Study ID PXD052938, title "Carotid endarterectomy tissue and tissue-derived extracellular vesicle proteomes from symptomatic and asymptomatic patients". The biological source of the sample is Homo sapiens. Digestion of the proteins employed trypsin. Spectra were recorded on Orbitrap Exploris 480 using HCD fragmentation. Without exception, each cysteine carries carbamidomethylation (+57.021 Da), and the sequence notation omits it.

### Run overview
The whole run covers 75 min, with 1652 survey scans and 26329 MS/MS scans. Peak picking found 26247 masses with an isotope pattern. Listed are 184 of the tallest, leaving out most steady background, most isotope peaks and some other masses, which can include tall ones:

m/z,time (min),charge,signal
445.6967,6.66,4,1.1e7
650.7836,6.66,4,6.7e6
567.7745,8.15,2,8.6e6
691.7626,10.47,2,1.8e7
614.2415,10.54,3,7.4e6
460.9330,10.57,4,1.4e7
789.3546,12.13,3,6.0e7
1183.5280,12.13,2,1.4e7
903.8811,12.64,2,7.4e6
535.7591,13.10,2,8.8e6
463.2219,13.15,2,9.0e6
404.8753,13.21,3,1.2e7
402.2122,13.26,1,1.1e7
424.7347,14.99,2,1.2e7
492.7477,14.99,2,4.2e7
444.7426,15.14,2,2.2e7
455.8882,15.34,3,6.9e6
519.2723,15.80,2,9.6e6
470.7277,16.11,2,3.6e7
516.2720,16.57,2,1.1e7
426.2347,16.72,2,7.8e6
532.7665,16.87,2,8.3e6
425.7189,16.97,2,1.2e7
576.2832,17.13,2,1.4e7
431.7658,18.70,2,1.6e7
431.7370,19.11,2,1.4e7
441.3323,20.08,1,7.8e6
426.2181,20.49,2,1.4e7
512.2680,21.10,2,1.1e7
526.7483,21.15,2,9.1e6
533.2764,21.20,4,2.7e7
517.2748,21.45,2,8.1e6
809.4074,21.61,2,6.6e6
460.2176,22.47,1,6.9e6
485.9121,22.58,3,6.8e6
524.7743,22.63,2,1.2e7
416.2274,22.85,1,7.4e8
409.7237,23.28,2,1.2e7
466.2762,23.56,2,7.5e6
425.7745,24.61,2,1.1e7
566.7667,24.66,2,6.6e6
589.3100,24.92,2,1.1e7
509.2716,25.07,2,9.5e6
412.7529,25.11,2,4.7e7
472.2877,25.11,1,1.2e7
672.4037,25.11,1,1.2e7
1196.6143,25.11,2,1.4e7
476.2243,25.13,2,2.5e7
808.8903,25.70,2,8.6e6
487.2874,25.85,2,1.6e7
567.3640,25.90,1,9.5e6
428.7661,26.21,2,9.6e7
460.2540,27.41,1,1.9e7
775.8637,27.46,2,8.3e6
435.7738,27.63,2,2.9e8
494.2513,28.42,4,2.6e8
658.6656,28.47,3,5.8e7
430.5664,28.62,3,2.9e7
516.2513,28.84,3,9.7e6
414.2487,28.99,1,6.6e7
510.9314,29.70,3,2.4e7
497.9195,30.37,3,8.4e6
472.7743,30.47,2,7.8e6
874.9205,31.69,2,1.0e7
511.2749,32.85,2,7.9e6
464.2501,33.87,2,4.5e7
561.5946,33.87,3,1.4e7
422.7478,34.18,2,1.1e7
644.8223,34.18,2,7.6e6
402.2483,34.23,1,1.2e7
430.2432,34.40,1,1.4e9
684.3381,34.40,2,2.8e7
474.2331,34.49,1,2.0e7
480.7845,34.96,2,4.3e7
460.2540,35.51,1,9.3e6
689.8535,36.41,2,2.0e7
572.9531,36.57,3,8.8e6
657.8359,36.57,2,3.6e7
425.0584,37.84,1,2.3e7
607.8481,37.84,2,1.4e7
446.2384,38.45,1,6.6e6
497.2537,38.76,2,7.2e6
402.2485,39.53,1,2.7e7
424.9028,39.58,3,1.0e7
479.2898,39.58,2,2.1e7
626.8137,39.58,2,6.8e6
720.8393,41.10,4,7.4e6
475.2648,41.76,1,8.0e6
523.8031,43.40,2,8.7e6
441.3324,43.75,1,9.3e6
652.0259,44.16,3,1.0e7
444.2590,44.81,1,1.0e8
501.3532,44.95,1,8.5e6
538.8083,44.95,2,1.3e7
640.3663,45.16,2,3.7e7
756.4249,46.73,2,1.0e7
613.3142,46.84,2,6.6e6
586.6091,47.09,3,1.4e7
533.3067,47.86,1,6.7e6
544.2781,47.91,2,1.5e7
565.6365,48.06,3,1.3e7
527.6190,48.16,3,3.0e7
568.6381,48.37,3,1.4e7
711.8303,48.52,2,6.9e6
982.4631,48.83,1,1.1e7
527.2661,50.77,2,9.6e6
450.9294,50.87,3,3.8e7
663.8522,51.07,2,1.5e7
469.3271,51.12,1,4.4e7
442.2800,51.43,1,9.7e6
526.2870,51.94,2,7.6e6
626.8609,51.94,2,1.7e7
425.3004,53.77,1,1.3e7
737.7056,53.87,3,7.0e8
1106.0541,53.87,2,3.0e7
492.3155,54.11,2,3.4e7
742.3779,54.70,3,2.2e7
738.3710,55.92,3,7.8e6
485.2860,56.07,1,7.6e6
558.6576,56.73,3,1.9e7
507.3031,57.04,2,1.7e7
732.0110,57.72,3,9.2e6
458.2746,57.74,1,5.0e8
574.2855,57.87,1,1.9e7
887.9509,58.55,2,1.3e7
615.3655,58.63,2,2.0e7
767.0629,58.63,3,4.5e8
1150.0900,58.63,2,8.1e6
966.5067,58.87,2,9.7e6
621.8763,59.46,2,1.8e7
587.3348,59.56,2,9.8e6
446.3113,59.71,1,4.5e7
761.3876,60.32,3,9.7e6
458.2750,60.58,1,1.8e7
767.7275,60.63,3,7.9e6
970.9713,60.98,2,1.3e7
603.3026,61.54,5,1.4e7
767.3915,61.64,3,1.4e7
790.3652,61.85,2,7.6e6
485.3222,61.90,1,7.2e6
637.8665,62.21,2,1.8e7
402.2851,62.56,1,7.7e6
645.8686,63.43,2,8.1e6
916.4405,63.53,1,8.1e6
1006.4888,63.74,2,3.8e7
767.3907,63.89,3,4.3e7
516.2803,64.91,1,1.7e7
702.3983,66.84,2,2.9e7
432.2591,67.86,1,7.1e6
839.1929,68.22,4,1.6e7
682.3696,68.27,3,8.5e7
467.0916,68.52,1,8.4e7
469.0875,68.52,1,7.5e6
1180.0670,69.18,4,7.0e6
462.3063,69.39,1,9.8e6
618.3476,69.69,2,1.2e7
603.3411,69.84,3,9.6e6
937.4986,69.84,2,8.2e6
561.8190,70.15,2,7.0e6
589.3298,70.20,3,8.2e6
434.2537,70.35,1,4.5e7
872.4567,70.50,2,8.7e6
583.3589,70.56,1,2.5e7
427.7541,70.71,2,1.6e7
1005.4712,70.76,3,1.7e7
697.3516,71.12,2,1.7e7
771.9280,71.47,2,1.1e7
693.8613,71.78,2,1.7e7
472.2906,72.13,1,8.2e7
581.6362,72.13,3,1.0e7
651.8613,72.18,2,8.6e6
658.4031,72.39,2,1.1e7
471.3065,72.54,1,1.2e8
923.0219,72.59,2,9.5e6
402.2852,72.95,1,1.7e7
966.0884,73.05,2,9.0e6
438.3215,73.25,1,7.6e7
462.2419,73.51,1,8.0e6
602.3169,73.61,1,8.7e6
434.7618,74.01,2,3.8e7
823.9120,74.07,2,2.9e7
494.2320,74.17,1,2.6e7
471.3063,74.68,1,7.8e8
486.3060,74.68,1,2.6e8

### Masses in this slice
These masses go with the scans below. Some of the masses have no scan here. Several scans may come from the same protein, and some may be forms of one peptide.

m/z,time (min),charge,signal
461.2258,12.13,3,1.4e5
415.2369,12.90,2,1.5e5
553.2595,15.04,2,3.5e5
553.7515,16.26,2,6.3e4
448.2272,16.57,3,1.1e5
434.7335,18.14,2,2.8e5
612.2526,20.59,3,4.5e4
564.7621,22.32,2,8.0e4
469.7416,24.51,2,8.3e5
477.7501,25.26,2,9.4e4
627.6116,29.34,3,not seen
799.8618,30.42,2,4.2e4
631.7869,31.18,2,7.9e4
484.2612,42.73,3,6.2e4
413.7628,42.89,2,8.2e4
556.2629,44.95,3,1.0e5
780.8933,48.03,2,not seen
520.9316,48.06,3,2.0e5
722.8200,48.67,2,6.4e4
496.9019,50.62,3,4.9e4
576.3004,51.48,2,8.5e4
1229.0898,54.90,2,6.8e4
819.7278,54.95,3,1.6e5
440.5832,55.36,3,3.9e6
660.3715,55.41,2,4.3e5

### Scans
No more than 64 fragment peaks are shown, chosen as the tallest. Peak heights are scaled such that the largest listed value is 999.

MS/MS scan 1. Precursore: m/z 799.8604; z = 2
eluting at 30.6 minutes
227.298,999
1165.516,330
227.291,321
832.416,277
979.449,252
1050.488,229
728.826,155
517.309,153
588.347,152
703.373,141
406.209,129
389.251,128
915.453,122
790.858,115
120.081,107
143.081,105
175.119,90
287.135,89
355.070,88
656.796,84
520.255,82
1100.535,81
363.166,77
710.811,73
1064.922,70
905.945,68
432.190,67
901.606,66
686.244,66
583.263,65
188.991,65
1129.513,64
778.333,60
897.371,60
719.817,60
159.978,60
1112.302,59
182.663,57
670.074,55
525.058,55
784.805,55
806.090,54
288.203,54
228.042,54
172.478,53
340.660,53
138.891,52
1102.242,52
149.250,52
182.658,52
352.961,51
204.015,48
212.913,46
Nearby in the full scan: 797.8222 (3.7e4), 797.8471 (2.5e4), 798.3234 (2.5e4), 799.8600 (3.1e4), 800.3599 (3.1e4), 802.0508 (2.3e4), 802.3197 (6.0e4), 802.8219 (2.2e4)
Candidates, best first:
- AASGFN[Deamidated]AM[Oxidation]EDAQTLR (prob. 0.99)
Ions assigned: imm. F at 120.081, b(2) at 143.081, y(1) at 175.119, b(4) at 287.135, y(2) at 288.203, internal ASGF at 363.166, y(3) at 389.251, y(4) at 517.309, y(10)++ at 583.263, y(5) at 588.347, y(11)++ at 656.796, y(6) at 703.373, y(13)-H2O++ at 719.817, y(13)++ at 728.826, parent-H2O++ at 790.858, y(7) at 832.416, y(8)-CH4SO at 915.453, y(8) at 979.449, y(9) at 1050.488, y(10) at 1165.516

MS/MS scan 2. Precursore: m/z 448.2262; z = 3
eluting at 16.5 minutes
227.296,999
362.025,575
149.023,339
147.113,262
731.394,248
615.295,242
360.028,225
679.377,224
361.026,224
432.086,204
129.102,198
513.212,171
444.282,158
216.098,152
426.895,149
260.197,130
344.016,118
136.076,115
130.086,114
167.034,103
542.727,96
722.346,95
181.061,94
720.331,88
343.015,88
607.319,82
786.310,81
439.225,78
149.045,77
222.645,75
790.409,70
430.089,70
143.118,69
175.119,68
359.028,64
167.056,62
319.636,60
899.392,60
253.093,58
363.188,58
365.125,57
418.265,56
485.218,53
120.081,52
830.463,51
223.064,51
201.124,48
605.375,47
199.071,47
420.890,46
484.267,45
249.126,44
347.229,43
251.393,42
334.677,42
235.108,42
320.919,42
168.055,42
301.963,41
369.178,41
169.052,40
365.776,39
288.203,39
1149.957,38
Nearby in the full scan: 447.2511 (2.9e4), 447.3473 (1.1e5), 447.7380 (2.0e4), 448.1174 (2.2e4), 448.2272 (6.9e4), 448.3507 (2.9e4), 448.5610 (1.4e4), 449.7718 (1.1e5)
Candidates, best first:
- LM[Oxidation]DHVGTEPSIK (prob. 0.99)
Ions assigned: y(1)-H2O at 129.102, y(1)-NH3 at 130.086, y(1) at 147.113, y(4)++ at 222.645, y(2) at 260.197, y(3) at 347.229, parent-CH4SO+++ at 426.895, y(4) at 444.282, y(9)++ at 484.267, a(4) at 485.218, b(4) at 513.212, y(11)++ at 615.295, y(7) at 731.394, y(8) at 830.463, b(8) at 899.392

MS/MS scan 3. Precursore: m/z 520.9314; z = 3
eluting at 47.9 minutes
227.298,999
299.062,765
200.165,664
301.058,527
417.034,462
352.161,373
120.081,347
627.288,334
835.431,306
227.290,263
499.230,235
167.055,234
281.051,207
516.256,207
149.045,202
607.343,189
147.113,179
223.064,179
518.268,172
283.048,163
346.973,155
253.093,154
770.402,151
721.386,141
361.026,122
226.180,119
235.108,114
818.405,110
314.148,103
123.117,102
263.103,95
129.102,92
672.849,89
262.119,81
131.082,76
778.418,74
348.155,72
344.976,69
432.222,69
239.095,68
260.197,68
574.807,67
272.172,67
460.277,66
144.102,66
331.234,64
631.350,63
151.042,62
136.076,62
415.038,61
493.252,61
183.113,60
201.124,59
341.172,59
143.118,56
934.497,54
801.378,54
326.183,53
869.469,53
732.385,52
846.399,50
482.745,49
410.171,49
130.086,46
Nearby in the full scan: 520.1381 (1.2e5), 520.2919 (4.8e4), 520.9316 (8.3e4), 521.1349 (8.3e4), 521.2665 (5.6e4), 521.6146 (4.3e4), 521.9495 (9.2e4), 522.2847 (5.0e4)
Candidates, best first:
- DHVFQVNNFEALK (prob. 0.99)
Ions assigned: imm. F at 120.081, y(1)-H2O at 129.102, y(1)-NH3 at 130.086, y(1) at 147.113, b(2) at 253.093, y(2) at 260.197, b(5)++ at 314.148, y(3) at 331.234, internal FEA at 348.155, b(3) at 352.161, y(4) at 460.277, b(4) at 499.230, y(5) at 607.343, b(5) at 627.288, y(6) at 721.386, y(7)-NH3 at 818.405, y(7) at 835.431, y(8) at 934.497

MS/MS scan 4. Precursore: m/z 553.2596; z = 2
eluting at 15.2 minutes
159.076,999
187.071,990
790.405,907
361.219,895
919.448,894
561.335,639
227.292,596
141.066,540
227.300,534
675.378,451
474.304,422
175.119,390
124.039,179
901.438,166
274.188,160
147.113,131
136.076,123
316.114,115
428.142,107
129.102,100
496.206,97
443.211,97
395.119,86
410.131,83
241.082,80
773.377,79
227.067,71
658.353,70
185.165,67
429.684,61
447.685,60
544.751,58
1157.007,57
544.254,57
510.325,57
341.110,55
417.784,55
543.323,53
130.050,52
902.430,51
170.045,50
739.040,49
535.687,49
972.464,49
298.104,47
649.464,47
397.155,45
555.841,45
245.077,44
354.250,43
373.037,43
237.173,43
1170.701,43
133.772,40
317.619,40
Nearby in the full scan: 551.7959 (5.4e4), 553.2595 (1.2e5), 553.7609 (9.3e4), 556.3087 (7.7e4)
Candidates, best first:
- GEEDNSLSVR (prob. 0.99)
Ions assigned: a(2) at 159.076, y(1) at 175.119, b(2) at 187.071, internal ED-H2O at 227.067, internal ED at 245.077, y(2) at 274.188, b(3)-H2O at 298.104, b(3) at 316.114, y(3) at 361.219, y(4) at 474.304, y(5)-H2O at 543.323, parent-H2O++ at 544.254, parent-NH3++ at 544.751, y(5) at 561.335, y(6)-NH3 at 658.353, y(6) at 675.378, y(7)-NH3 at 773.377, y(7) at 790.405, y(8)-H2O at 901.438, y(8) at 919.448

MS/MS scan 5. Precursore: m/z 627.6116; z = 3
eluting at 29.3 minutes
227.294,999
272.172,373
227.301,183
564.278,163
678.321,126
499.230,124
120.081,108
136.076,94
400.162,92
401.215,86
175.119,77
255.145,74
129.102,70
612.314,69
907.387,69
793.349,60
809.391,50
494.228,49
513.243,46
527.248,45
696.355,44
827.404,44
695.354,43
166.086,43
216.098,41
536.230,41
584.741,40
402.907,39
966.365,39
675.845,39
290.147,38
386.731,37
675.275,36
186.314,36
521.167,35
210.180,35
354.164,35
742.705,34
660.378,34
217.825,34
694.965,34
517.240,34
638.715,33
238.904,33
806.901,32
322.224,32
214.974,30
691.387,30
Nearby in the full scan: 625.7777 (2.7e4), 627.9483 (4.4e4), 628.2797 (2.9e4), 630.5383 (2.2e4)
Candidates, best first:
- FDHVITNM[Oxidation]NN[Deamidated]NYEPR (prob. 0.95)
Ions assigned: imm. F at 120.081, imm. Y at 136.076, y(1) at 175.119, internal TN at 216.098, y(2)-NH3 at 255.145, y(2) at 272.172, b(3) at 400.162, y(3) at 401.215, b(4) at 499.230, b(9)-NH3++ at 536.230, y(4) at 564.278, y(9)++ at 584.741, b(5) at 612.314, y(5) at 678.321, b(6)-H2O at 695.354, y(6) at 793.349, b(7)-H2O at 809.391, b(7) at 827.404, y(7) at 907.387

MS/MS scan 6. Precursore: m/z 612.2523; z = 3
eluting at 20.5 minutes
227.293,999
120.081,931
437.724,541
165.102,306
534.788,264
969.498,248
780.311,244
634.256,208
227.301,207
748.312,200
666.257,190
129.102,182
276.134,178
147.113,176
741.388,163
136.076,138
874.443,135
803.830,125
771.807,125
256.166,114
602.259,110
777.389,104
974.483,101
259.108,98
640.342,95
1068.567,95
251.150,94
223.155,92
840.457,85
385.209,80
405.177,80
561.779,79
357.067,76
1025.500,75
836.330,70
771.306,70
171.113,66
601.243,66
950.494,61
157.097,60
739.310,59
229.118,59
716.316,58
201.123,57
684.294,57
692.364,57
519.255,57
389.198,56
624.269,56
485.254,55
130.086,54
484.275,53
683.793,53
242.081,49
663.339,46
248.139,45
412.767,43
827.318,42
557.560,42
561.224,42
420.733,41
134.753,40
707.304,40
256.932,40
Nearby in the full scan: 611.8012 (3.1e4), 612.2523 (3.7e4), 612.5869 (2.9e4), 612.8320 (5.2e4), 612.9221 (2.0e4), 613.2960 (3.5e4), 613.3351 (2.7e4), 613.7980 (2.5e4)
Candidates, best first:
- FQEVFM[Oxidation]EHMSNM[Dioxidation]EK (prob. 0.15)
- FQEVFM[Oxidation]EHM[Dioxidation]SNMEK (prob. 0.15)
- FQEVFMEHM[Dioxidation]SNM[Oxidation]EK (prob. 0.10)
Ions assigned, taking the likeliest candidate: imm. F at 120.081, y(1)-H2O at 129.102, y(1)-NH3 at 130.086, y(1) at 147.113, a(2) at 248.139, b(2)-NH3 at 259.108, b(2) at 276.134, b(3) at 405.177, y(10)-CH4SO++ at 634.256, y(10)++ at 666.257, y(6) at 771.306

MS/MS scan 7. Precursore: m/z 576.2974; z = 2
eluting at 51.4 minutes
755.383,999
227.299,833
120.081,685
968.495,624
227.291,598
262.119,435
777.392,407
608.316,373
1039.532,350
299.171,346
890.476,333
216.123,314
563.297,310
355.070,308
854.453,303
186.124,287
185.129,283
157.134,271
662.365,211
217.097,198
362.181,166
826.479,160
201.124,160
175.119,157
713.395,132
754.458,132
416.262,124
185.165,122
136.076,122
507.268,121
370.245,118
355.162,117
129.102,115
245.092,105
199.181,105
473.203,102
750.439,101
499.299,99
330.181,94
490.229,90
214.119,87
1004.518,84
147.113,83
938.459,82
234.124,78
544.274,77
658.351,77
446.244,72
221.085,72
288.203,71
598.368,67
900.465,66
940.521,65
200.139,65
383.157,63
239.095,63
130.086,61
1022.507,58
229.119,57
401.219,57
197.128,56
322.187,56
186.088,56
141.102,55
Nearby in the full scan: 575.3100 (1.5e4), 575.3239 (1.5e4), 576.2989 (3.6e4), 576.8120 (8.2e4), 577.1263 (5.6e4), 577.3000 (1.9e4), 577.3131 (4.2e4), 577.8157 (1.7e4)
Candidates, best first:
- FNLDVM[Oxidation]GALR (prob. 0.99)
Ions assigned: imm. F at 120.081, y(1) at 175.119, a(2) at 234.124, b(2)-NH3 at 245.092, b(2) at 262.119, y(2) at 288.203, y(4) at 416.262, b(4)-NH3 at 473.203, b(4) at 490.229, y(5)-CH4SO at 499.299, y(5) at 563.297, y(6)-CH4SO at 598.368, y(6) at 662.365, y(7)-CH4SO at 713.395, y(7) at 777.392, y(8)-CH4SO at 826.479, y(8) at 890.476, y(9)-CH4SO at 940.521, y(9) at 1004.518

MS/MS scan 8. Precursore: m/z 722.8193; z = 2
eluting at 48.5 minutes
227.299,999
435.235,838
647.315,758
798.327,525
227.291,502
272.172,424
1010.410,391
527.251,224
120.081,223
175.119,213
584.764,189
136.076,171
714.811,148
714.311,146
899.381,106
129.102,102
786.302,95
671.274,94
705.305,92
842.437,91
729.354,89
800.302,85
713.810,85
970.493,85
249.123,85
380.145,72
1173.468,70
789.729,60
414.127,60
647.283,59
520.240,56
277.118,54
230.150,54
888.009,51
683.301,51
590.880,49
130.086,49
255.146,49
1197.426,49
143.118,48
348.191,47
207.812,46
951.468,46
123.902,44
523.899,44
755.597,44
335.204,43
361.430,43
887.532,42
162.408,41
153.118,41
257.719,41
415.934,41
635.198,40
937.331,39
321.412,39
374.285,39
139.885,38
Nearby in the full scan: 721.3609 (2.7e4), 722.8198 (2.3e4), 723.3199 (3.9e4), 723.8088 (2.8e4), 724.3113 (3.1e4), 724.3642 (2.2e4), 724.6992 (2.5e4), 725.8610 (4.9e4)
Candidates, best first:
- FEDGVLDPDYPR, carrying a sodium ion in place of a proton (+21.982 Da) at an undetermined site (prob. 0.90)
Ions assigned: imm. F at 120.081, imm. Y at 136.076, y(1) at 175.119, a(2) at 249.123, y(2)-NH3 at 255.146, y(2) at 272.172, b(2) at 277.118, b(3) at 414.127, y(3) at 435.235, y(10)++ at 584.764, y(5) at 647.315, b(6) at 683.301, parent-H2O++ at 713.810, parent-NH3++ at 714.311, parent-NH3++ 13C at 714.811, b(7) at 798.327, b(9) at 1010.410, b(10) at 1173.468

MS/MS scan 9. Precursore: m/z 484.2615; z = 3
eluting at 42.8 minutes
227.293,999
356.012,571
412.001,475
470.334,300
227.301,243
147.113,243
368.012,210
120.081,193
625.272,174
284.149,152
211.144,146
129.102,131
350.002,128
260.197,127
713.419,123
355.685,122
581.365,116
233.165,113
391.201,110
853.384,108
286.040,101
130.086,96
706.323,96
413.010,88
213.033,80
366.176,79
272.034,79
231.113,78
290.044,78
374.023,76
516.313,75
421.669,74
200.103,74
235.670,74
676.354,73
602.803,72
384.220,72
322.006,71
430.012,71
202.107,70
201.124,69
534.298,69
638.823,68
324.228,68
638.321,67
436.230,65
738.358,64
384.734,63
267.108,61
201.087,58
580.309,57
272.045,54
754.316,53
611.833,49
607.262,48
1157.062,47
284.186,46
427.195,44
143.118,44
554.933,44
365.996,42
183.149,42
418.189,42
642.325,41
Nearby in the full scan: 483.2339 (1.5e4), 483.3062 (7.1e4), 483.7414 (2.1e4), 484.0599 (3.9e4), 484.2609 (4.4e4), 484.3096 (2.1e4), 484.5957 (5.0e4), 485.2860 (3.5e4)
Candidates, best first:
- VEHW[Oxidation]GLDQPLLK (prob. 0.70)
Ions assigned: y(1)-H2O at 129.102, y(1)-NH3 at 130.086, y(1) at 147.113, a(2) at 201.124, y(4)++ at 235.670, y(2) at 260.197, internal PLL at 324.228, b(3) at 366.176, b(7)-H2O++ at 418.189, b(7)++ at 427.195, y(4) at 470.334, y(9)-H2O++ at 534.298, y(5)-NH3 at 581.365, b(5)-H2O at 607.262, y(10)++ at 611.833, b(5) at 625.272, y(11)++ at 676.354, y(6) at 713.419, b(6) at 738.358, b(7) at 853.384

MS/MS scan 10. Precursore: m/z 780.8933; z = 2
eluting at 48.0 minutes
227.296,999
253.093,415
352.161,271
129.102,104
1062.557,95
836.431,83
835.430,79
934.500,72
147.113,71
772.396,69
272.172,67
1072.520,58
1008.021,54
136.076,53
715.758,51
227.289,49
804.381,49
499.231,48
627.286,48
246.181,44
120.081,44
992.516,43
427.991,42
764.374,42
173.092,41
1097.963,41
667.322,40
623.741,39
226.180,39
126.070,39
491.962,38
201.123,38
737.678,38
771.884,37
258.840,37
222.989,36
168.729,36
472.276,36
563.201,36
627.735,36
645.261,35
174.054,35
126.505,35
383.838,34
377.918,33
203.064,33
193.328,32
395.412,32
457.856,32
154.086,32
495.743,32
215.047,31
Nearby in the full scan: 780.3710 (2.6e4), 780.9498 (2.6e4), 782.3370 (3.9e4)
The same neutral mass as scan 3, at another charge and at about the same time. Shared peaks include that scan's b(2), b(3), b(4), b(5), y(1), y(7) and y(8).
Candidates, best first:
- DHVFQVNNFEALK (prob. 0.99)
Ions assigned: imm. F at 120.081, y(1)-H2O at 129.102, y(1) at 147.113, b(2) at 253.093, b(3) at 352.161, b(4) at 499.231, b(5) at 627.286, parent-H2O++ at 771.884, y(7) at 835.430, y(7) 13C at 836.431, y(8) at 934.500, y(9) at 1062.557

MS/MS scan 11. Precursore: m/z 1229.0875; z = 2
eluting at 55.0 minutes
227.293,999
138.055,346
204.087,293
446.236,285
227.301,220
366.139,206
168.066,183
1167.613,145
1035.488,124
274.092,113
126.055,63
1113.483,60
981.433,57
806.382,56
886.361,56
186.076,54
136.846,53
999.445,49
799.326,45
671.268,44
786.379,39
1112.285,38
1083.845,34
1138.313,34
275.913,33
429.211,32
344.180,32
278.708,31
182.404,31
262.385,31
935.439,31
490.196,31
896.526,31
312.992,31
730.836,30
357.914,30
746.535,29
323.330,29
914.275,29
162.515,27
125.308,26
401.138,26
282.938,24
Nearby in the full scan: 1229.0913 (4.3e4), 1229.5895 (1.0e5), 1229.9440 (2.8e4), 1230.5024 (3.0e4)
Candidates, best first:
- FSDASYQSINIPVTQNM[Oxidation]VPSSR (prob. 0.90)
Ions assigned: y(4)-NH3 at 429.211, y(4) at 446.236, b(5)-H2O at 490.196, b(6) at 671.268, b(7) at 799.326, y(7) at 806.382, b(8) at 886.361, b(9)-H2O at 981.433, b(9) at 999.445, y(9) at 1035.488, b(10) at 1113.483, y(11)-CH4SO at 1167.613

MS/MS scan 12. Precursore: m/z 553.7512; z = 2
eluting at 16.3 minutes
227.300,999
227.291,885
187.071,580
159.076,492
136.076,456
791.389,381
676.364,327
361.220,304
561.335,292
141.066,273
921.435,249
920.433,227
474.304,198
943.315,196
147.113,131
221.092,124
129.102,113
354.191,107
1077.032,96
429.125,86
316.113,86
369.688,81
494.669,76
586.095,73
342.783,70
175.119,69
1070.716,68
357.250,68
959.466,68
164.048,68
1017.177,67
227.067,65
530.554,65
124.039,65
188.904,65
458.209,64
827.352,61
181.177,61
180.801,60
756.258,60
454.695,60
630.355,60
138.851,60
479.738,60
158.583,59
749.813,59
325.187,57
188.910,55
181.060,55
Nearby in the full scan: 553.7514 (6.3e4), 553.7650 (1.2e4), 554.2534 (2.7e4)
Relative to scan 4, the neutral mass is about 0.98 Da heavier. Shared peaks include that scan's b(2), b(3), y(1), y(3), y(4) and y(5). Shifted by that mass: that scan's y(6) to 676.364, y(7) to 791.389, y(8) to 920.433.
Candidates, best first:
- GEEDN[Deamidated]SLSVR (prob. 0.99)
Ions assigned: a(2) at 159.076, y(1) at 175.119, b(2) at 187.071, b(3) at 316.113, y(3) at 361.220, y(4) at 474.304, y(5) at 561.335, y(6) at 676.364, y(7) at 791.389, y(8) at 920.433, y(8) 13C at 921.435

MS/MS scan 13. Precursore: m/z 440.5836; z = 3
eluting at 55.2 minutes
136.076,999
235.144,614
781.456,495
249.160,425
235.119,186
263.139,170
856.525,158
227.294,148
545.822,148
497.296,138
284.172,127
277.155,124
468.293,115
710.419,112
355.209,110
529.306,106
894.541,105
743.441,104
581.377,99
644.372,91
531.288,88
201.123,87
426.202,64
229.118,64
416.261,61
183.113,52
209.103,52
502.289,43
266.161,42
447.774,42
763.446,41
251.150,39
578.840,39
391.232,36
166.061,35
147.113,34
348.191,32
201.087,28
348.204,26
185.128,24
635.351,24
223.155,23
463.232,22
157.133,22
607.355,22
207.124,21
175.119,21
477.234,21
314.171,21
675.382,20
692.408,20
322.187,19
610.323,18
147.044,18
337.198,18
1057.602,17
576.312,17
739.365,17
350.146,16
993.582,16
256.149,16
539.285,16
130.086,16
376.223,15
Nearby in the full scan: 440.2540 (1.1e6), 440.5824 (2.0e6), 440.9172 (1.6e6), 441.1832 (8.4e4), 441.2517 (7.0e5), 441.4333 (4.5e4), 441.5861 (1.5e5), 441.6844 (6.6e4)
Candidates, best first:
- YVYIAELLAHK (prob. 0.99)
Ions assigned: y(1)-NH3 at 130.086, imm. Y at 136.076, y(1) at 147.113, internal IA-CO at 157.133, internal IA at 185.128, internal AE at 201.087, internal AH at 209.103, a(2) at 235.144, internal YI-CO at 249.160, b(2) at 263.139, y(2)-H2O at 266.161, internal YI at 277.155, y(2) at 284.172, internal IAE at 314.171, internal LAH at 322.187, y(3)-H2O at 337.198, internal YIA at 348.191, y(3) at 355.209, internal VYI at 376.223, y(7)++ at 391.232, b(3) at 426.202, y(8)++ at 447.774, y(4) at 468.293, internal YIAE at 477.234, y(9)++ at 529.306, b(4) at 539.285, y(10)++ at 578.840, y(5) at 581.377, b(5) at 610.323, y(6)-H2O at 692.408, y(6) at 710.419, b(6) at 739.365, y(7)-H2O at 763.446, y(7) at 781.456, y(8) at 894.541, y(9) at 1057.602

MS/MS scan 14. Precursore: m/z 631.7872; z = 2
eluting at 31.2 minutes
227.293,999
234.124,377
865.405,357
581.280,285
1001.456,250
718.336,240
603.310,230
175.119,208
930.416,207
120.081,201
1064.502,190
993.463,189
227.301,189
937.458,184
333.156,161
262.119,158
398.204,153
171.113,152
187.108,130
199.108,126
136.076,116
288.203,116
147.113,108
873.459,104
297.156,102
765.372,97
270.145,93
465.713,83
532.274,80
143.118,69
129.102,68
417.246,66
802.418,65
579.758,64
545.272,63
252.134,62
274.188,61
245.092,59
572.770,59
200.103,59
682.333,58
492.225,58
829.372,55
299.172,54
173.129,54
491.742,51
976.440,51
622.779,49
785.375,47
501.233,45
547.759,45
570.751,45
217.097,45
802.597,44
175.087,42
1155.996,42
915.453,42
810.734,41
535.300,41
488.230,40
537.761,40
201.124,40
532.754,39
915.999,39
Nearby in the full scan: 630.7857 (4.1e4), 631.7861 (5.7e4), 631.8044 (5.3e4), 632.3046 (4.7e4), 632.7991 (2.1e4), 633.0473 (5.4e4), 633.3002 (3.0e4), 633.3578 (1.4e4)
Candidates, best first:
- NFATM[Oxidation]M[Oxidation]NFVR (prob. 0.99)
Ions assigned: imm. F at 120.081, y(1) at 175.119, a(2) at 234.124, b(2)-NH3 at 245.092, b(2) at 262.119, y(2) at 274.188, b(3) at 333.156, y(7)++ at 465.713, y(8)-H2O++ at 492.225, y(8)++ at 501.233, y(4) at 535.300, parent-H2O++ at 622.779, y(5) at 682.333, y(6)-CH4SO at 765.372, y(6) at 829.372, y(7) at 930.416, y(8)-CH4SO at 937.458, y(8) at 1001.456

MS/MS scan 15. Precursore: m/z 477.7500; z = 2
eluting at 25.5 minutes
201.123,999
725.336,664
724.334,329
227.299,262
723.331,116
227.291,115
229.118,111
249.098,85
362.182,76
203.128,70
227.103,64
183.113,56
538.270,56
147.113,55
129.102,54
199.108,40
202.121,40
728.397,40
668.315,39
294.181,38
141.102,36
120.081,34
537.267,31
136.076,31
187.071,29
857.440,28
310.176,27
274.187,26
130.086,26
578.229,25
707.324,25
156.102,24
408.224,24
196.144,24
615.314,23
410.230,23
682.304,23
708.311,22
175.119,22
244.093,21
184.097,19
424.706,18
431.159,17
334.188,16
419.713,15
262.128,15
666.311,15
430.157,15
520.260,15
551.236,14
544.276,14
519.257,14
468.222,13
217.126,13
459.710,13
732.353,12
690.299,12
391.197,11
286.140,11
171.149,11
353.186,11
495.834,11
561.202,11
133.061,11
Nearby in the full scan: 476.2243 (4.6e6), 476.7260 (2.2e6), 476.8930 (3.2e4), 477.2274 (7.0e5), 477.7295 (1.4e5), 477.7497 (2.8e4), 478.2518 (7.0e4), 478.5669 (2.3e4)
Candidates, best first:
- PEIAYAYK (prob. 0.85)
Ions assigned: y(1)-H2O at 129.102, y(1)-NH3 at 130.086, imm. Y at 136.076, y(1) at 147.113, a(2) at 199.108, b(2) at 227.103, y(2) at 310.176, y(4) at 544.276, y(5) at 615.314, y(6) at 728.397, y(7) at 857.440

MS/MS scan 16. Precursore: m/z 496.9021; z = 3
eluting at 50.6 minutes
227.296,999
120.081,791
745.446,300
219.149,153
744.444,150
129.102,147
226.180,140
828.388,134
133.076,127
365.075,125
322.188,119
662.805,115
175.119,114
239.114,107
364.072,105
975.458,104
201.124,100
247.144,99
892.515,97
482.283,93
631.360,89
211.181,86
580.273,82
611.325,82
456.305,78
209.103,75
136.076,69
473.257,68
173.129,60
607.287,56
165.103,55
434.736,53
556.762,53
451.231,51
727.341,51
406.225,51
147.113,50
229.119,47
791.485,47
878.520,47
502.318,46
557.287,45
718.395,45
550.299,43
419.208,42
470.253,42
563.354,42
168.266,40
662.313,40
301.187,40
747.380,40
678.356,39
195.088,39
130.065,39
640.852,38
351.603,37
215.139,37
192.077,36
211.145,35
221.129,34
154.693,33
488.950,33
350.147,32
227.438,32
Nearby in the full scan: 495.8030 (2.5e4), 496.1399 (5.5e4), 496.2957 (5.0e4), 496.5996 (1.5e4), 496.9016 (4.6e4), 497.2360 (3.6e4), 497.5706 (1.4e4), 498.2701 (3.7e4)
Candidates, best first:
- FQTHFTFEEFR (prob. 0.99)
Ions assigned: imm. F at 120.081, y(1) at 175.119, y(2) at 322.188, y(3) at 451.231, y(8)++ at 556.762, y(4) at 580.273, y(9)++ at 607.287, y(10)-H2O++ at 662.313, y(10)-NH3++ at 662.805, y(5) at 727.341, y(6) at 828.388, y(7) at 975.458

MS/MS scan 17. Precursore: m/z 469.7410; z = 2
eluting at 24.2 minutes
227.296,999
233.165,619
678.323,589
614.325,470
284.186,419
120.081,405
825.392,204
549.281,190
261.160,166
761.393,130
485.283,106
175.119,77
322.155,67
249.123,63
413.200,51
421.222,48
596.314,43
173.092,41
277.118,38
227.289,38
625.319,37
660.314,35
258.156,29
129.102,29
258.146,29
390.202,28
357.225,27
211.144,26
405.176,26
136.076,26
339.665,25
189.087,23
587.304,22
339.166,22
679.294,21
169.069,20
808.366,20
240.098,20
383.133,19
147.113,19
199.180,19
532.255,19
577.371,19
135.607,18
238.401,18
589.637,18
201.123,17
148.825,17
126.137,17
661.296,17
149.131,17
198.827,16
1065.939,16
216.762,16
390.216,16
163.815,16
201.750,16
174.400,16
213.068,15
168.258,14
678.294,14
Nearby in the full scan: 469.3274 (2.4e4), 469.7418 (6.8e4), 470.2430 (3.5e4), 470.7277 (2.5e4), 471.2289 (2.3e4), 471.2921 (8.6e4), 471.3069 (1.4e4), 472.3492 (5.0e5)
Candidates, best first:
- LFEQVM[Oxidation]R (prob. 0.99)
Ions assigned: imm. F at 120.081, y(1) at 175.119, a(2) at 233.165, internal FE-CO at 249.123, y(2)-CH4SO at 258.156, b(2) at 261.160, internal FE at 277.118, y(2) at 322.155, y(5)++ at 339.665, y(3)-CH4SO at 357.225, b(3) at 390.202, internal FEQ at 405.176, y(6)++ at 413.200, y(3) at 421.222, y(4)-CH4SO at 485.283, y(4)-NH3 at 532.255, y(4) at 549.281, y(5)-CH4SO at 614.325, y(5)-H2O at 660.314, y(5)-NH3 at 661.296, y(5) at 678.323, y(6)-CH4SO at 761.393, y(6)-NH3 at 808.366, y(6) at 825.392

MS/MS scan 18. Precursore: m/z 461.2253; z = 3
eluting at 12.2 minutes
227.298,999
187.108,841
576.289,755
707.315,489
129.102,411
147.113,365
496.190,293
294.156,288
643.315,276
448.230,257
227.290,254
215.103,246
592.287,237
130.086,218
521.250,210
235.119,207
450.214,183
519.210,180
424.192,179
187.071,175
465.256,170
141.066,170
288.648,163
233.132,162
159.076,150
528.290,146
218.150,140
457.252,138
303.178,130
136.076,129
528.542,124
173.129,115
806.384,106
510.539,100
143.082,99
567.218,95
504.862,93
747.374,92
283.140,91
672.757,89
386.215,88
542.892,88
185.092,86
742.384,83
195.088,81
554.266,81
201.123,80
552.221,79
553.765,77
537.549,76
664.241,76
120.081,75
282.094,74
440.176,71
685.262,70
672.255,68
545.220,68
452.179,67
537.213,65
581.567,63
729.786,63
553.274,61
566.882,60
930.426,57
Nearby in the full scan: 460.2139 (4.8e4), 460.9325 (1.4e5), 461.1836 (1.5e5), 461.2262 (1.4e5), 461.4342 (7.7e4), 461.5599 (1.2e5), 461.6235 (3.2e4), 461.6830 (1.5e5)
Candidates, best first:
- HGVPGQVDAAM[Oxidation]AGR (prob. 0.99)
Ions assigned: b(2) at 195.088, internal PGQ at 283.140, b(6)++ at 288.648, b(3) at 294.156, y(3) at 303.178, y(4)-CH4SO at 386.215, b(5) at 448.230, y(4) at 450.214, y(5)-CH4SO at 457.252, y(5) at 521.250, y(6)-CH4SO at 528.290, b(6) at 576.289, y(6) at 592.287, y(7)-CH4SO at 643.315, y(7) at 707.315, y(8)-CH4SO at 742.384, y(8) at 806.384

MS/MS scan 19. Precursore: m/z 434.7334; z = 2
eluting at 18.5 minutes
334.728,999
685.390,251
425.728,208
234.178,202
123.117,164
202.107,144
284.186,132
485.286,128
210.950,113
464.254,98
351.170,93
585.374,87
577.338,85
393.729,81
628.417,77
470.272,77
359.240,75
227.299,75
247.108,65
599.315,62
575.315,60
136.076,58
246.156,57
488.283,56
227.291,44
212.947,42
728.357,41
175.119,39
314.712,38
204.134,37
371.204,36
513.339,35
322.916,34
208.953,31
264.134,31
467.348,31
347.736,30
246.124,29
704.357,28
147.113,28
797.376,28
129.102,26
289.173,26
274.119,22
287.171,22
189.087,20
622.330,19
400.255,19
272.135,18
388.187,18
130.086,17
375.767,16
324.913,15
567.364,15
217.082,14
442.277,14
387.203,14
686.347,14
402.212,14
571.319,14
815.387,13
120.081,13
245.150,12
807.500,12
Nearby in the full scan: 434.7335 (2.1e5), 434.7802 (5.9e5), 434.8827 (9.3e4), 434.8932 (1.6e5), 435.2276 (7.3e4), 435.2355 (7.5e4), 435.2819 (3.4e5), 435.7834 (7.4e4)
Candidates, best first:
- QYLIM[Oxidation]GK (prob. 0.99)
Ions assigned: y(1)-H2O at 129.102, y(1)-NH3 at 130.086, imm. Y at 136.076, y(1) at 147.113, y(2) at 204.134, a(2) at 264.134, b(2)-H2O at 274.119, y(3)-CH4SO at 287.171, y(5)++ at 289.173, y(3) at 351.170, b(3)-H2O at 387.203, b(3)-NH3 at 388.187, y(4)-CH4SO at 400.255, parent-H2O++ at 425.728, y(4) at 464.254, y(5)-CH4SO at 513.339, y(5) at 577.338
Probable second peptide in the scan: DRVVEESELAR, charge 3, m/z 434.89; its peaks: y(1) at 175.119, y(2) at 246.156, b(2) at 272.135, y(3) at 359.240, b(3) at 371.204, b(4) at 470.272, y(4) at 488.283, y(5) at 575.315, b(5) at 599.315, y(6) at 704.357, b(6) at 728.357, b(7) at 815.387

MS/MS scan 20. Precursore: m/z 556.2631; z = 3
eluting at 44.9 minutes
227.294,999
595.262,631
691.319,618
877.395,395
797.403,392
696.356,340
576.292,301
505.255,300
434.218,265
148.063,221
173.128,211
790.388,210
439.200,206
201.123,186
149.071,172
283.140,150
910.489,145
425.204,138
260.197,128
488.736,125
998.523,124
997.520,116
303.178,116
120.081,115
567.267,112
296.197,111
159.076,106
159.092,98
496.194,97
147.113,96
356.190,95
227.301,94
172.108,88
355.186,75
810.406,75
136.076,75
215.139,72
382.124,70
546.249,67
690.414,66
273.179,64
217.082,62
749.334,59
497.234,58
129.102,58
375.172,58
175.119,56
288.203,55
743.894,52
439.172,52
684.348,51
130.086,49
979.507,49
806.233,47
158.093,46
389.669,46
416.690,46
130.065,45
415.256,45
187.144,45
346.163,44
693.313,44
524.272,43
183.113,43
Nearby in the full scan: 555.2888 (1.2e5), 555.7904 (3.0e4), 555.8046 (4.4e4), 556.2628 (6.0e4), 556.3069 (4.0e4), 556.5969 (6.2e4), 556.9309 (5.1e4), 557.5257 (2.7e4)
Candidates, best first:
- DWHGVPGQVDAAMAGR (prob. 0.99)
Ions assigned: y(1)-NH3 at 158.093, imm. W at 159.092, y(1) at 175.119, internal PGQ at 283.140, y(3) at 303.178, y(7)++ at 346.163, b(7)++ at 375.172, y(4) at 434.218, b(3) at 439.172, b(8)++ at 439.200, b(9)++ at 488.736, b(4) at 496.194, internal PGQVD at 497.234, y(5) at 505.255, b(10)++ at 546.249, a(5) at 567.267, y(6) at 576.292, b(5) at 595.262, y(7) at 691.319, b(7) at 749.334, y(8) at 790.388, b(8) at 877.395

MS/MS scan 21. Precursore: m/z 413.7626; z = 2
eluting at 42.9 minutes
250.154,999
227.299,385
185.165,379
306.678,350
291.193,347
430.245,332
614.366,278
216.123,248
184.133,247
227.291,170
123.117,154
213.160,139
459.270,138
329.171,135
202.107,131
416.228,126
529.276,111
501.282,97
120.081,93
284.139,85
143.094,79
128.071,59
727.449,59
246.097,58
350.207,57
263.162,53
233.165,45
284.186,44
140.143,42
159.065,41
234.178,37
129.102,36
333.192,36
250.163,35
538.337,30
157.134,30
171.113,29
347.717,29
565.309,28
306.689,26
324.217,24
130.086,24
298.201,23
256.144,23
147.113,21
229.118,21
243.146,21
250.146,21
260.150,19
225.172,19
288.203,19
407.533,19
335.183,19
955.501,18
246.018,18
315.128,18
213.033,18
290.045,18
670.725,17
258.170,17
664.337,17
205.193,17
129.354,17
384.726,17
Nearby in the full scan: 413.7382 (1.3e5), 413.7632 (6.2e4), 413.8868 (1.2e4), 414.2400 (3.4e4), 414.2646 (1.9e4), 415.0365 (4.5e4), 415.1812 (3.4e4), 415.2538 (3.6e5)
Candidates, best first:
- VILAPWK (prob. 0.99)
Ions assigned: y(1)-H2O at 129.102, y(1)-NH3 at 130.086, y(1) at 147.113, a(2) at 185.165, b(2) at 213.160, y(2) at 333.192, y(3) at 430.245, y(4) at 501.282, y(5) at 614.366, y(6) at 727.449

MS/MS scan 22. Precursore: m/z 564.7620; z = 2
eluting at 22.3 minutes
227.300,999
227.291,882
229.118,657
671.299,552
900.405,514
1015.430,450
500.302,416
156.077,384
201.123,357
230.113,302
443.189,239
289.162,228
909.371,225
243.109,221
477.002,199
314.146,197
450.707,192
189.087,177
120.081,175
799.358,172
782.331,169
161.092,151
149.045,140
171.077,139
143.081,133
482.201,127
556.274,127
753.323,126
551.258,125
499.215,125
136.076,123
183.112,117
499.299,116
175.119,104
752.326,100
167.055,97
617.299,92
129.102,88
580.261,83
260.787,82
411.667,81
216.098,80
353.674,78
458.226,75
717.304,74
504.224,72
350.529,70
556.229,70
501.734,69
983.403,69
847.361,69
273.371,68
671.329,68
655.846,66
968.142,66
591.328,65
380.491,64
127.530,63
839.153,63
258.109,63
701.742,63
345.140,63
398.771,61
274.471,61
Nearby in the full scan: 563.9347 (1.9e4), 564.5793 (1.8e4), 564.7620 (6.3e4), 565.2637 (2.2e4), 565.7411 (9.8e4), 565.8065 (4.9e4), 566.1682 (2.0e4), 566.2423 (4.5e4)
Candidates, best first:
- IDTQDIEASH (prob. 0.99)
Ions assigned: y(1) at 156.077, a(2) at 201.123, b(2) at 229.118, y(2) at 243.109, y(3) at 314.146, internal DTQ at 345.140, y(4) at 443.189, y(8)++ at 450.707, b(4) at 458.226, y(9)-H2O++ at 499.215, b(5)-NH3 at 556.229, y(5) at 556.274, y(6) at 671.299, y(7)-NH3 at 782.331, y(7) at 799.358, y(8) at 900.405, y(9) at 1015.430

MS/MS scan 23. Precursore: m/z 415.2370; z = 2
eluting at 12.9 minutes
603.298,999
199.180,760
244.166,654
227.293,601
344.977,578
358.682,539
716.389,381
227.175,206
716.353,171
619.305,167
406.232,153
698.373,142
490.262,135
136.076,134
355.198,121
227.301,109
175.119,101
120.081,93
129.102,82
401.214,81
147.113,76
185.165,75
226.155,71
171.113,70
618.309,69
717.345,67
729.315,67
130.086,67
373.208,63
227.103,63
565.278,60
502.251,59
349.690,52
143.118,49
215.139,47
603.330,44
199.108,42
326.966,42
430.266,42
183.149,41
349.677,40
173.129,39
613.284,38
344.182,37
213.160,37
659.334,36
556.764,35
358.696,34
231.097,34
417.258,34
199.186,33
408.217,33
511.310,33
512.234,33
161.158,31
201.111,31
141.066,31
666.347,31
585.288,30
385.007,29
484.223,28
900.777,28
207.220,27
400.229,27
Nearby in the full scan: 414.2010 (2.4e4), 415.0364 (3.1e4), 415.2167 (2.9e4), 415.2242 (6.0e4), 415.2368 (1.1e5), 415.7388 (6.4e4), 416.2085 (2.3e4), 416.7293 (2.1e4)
Candidates, best first:
- ILTEEPK (prob. 0.99)
Ions assigned: y(1)-H2O at 129.102, y(1)-NH3 at 130.086, y(1) at 147.113, internal EP-CO at 199.108, a(2) at 199.180, internal LT at 215.139, y(2)-H2O at 226.155, internal EP at 227.103, b(2) at 227.175, internal TE at 231.097, y(2) at 244.166, internal LTE at 344.182, y(6)-H2O++ at 349.690, y(3)-H2O at 355.198, y(6)++ at 358.696, y(3) at 373.208, parent-H2O++ at 406.232, y(4) at 502.251, y(5)-H2O at 585.288, y(5) at 603.298, y(6)-H2O at 698.373, y(6) at 716.389

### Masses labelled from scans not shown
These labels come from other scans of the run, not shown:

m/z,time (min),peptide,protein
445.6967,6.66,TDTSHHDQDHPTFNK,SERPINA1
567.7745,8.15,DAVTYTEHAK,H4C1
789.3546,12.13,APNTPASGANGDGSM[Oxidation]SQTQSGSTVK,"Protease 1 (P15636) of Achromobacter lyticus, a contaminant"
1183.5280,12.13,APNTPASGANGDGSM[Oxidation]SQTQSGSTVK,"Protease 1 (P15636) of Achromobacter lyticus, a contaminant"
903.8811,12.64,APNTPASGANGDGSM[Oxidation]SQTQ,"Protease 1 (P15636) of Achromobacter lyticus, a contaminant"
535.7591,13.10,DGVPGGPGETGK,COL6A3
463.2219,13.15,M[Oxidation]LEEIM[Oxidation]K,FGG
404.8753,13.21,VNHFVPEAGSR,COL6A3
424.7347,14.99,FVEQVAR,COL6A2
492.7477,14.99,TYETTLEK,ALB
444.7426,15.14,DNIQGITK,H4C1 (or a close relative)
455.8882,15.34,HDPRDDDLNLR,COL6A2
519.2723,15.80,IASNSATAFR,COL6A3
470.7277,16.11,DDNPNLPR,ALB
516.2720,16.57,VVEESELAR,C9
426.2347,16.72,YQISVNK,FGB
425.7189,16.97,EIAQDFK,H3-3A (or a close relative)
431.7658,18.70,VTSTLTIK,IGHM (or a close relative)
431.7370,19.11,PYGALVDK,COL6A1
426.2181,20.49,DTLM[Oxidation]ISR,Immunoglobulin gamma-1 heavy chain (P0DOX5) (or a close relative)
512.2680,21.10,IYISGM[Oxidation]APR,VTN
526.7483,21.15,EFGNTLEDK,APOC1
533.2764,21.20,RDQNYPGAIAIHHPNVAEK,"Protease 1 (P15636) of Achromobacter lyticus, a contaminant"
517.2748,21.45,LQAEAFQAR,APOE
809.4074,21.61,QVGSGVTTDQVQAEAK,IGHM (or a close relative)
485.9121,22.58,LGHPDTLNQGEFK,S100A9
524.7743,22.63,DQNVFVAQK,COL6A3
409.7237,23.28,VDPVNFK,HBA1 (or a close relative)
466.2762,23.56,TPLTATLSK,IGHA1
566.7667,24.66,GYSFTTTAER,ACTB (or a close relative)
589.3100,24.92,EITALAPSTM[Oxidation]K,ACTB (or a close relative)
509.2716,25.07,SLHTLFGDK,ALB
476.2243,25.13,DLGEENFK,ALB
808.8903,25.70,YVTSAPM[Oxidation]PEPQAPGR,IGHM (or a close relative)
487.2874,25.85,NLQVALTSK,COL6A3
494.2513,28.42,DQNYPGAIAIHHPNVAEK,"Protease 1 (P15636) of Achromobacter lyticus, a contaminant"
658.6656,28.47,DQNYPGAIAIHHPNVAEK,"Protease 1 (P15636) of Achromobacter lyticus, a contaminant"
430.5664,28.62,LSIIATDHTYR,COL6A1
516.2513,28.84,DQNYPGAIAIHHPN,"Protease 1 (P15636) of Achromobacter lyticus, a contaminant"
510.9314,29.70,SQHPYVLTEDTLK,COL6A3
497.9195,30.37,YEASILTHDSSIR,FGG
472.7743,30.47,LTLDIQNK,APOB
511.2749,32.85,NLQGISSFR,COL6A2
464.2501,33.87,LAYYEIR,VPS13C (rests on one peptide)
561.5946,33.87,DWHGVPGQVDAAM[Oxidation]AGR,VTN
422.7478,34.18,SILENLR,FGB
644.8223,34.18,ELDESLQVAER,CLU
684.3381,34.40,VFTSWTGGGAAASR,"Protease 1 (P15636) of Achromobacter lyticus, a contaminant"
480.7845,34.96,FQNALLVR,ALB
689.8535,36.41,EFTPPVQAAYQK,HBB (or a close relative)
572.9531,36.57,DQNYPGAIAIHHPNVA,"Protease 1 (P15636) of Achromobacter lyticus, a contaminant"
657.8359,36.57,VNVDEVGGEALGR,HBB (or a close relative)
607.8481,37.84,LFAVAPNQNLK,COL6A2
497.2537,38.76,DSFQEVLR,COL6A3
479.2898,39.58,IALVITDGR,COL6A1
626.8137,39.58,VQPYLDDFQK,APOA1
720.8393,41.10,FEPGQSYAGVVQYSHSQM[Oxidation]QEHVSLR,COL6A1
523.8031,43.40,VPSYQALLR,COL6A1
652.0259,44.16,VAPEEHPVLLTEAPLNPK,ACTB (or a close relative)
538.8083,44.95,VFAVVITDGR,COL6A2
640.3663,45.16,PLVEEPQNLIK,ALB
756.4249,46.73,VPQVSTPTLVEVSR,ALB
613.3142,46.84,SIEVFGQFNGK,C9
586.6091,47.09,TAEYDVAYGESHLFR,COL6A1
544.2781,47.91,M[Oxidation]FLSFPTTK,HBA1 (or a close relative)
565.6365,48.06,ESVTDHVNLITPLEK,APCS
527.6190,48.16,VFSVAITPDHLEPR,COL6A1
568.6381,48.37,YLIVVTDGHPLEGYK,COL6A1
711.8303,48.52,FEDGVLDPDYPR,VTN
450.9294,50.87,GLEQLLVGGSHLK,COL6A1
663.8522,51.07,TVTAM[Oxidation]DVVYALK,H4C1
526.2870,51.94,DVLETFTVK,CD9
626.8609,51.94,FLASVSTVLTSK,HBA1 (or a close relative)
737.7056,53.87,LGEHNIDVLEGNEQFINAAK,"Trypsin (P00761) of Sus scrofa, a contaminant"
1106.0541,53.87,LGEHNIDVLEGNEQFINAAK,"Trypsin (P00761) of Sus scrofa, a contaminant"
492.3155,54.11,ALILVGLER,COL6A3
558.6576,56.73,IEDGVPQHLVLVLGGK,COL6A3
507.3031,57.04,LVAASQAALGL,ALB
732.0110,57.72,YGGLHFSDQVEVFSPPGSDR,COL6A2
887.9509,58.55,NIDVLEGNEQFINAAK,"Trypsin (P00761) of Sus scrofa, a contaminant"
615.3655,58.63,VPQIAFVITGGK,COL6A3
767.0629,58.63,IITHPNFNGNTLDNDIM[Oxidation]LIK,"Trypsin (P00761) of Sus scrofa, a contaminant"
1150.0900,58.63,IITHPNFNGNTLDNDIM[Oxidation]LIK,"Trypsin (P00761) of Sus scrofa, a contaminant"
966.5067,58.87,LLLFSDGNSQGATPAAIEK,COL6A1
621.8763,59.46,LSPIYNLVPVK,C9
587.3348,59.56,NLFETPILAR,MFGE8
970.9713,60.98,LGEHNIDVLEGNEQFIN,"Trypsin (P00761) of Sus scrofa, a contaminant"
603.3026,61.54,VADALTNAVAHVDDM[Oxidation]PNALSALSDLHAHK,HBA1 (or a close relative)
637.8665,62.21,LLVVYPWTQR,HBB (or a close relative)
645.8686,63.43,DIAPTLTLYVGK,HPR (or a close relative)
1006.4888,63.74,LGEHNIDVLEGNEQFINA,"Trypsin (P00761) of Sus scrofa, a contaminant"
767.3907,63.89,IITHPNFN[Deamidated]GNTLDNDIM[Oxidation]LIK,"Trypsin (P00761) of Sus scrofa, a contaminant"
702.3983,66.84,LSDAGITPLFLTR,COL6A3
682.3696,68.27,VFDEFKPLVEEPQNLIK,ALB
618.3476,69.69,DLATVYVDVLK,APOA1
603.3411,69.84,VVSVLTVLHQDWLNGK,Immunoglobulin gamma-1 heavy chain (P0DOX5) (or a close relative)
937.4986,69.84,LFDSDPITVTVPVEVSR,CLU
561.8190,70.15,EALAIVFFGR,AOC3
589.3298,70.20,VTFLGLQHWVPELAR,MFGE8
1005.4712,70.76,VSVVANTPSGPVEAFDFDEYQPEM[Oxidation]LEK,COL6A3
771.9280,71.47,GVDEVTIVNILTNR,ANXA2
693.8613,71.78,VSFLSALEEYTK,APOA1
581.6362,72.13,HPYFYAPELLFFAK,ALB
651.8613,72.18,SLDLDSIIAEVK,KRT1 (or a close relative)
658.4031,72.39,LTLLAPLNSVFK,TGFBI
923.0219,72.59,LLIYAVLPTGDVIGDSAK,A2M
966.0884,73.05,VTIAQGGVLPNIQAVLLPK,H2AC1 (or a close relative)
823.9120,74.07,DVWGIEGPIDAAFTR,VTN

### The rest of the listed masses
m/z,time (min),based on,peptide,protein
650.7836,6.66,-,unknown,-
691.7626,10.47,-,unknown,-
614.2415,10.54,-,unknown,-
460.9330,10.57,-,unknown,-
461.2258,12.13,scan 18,HGVPGQVDAAM[Oxidation]AGR,VTN
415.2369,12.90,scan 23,ILTEEPK,PON1
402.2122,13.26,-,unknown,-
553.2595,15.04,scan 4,GEEDNSLSVR,CD82
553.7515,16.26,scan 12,GEEDN[Deamidated]SLSVR,CD82
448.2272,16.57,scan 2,LM[Oxidation]DHVGTEPSIK,RPN2
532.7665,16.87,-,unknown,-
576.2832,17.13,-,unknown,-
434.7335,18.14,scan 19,QYLIM[Oxidation]GK,C5
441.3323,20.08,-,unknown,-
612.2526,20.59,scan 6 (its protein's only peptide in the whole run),FQEVFM[Oxidation]EHMSNM[Dioxidation]EK (only a guess),"MSR1, if the peptide is right (rests on one peptide)"
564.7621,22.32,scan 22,IDTQDIEASH,C5
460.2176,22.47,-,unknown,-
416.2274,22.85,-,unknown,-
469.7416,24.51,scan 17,LFEQVM[Oxidation]R,MPO
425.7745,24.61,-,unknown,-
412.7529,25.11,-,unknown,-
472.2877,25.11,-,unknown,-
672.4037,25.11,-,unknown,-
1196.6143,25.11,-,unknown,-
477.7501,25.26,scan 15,PEIAYAYK,C5
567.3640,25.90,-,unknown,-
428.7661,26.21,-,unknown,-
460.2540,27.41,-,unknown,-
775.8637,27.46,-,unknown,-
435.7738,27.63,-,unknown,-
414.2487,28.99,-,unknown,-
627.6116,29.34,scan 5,FDHVITNM[Oxidation]NN[Deamidated]NYEPR,C1QB
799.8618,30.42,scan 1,AASGFN[Deamidated]AM[Oxidation]EDAQTLR,ANXA4
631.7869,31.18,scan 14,NFATM[Oxidation]M[Oxidation]NFVR,ITGAX
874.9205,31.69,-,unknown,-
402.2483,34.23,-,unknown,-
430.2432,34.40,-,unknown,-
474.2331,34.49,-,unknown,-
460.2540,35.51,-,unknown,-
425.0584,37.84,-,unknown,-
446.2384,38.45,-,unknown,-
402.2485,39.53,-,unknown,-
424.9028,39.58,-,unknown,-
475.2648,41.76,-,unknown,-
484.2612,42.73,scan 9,VEHW[Oxidation]GLDQPLLK (uncertain),"HLA-DPA1, if the peptide is right"
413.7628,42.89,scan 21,VILAPWK,PECAM1
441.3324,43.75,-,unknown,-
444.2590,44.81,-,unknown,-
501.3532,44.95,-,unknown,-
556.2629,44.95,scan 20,DWHGVPGQVDAAMAGR,VTN
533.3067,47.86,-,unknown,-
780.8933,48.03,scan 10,DHVFQVNNFEALK,ITGAM
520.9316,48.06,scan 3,DHVFQVNNFEALK,ITGAM
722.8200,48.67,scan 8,"FEDGVLDPDYPR plus a sodium ion in place of a proton (+21.982 Da), site not determined",VTN
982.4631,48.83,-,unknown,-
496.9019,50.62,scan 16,FQTHFTFEEFR,ITGAX
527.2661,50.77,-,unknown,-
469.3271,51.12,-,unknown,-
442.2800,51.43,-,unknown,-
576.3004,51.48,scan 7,FNLDVM[Oxidation]GALR,ITGA7
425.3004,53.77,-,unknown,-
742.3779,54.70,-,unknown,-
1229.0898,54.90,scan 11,FSDASYQSINIPVTQNM[Oxidation]VPSSR,C5
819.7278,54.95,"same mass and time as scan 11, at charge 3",FSDASYQSINIPVTQNM[Oxidation]VPSSR,C5
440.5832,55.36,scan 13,YVYIAELLAHK,PON1
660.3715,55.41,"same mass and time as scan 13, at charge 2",YVYIAELLAHK,PON1
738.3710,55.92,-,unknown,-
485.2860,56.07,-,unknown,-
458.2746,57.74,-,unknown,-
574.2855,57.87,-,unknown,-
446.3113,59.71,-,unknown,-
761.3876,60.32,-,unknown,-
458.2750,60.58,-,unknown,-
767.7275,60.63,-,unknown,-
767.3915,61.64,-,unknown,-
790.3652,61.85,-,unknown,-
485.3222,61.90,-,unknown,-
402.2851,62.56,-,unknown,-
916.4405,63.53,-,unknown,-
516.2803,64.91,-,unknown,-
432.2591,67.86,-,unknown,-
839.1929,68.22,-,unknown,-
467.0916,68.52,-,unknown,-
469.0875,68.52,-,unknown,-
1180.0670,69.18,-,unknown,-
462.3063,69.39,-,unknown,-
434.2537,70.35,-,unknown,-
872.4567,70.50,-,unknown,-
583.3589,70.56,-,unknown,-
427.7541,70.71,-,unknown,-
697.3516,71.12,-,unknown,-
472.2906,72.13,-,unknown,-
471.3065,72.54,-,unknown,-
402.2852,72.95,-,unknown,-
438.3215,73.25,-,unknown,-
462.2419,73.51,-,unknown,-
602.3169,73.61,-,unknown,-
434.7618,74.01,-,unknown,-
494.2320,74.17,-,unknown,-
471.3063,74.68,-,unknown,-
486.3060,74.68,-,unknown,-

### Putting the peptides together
- Scans 8, 18 and 20: 3 peptides of Vitronectin (VTN, P04004). These scans cover residues 230-241 and 338-353 of its 478 residues.
- Scans 11, 15, 19 and 22: 4 peptides of Complement C5 (C5, P01031). These scans cover residues 518-539, 1381-1390, 1555-1562 and 1616-1622 of its 1676 residues.
- Scans 13 and 23: 2 peptides of Serum paraoxonase/arylesterase 1 (PON1, P27169). These scans cover residues 234-244 and 310-316 of its 355 residues.
- Scans 14 and 16: 2 peptides of Integrin alpha-X (ITGAX, P20702). These scans cover residues 166-175 and 197-207 of its 1163 residues.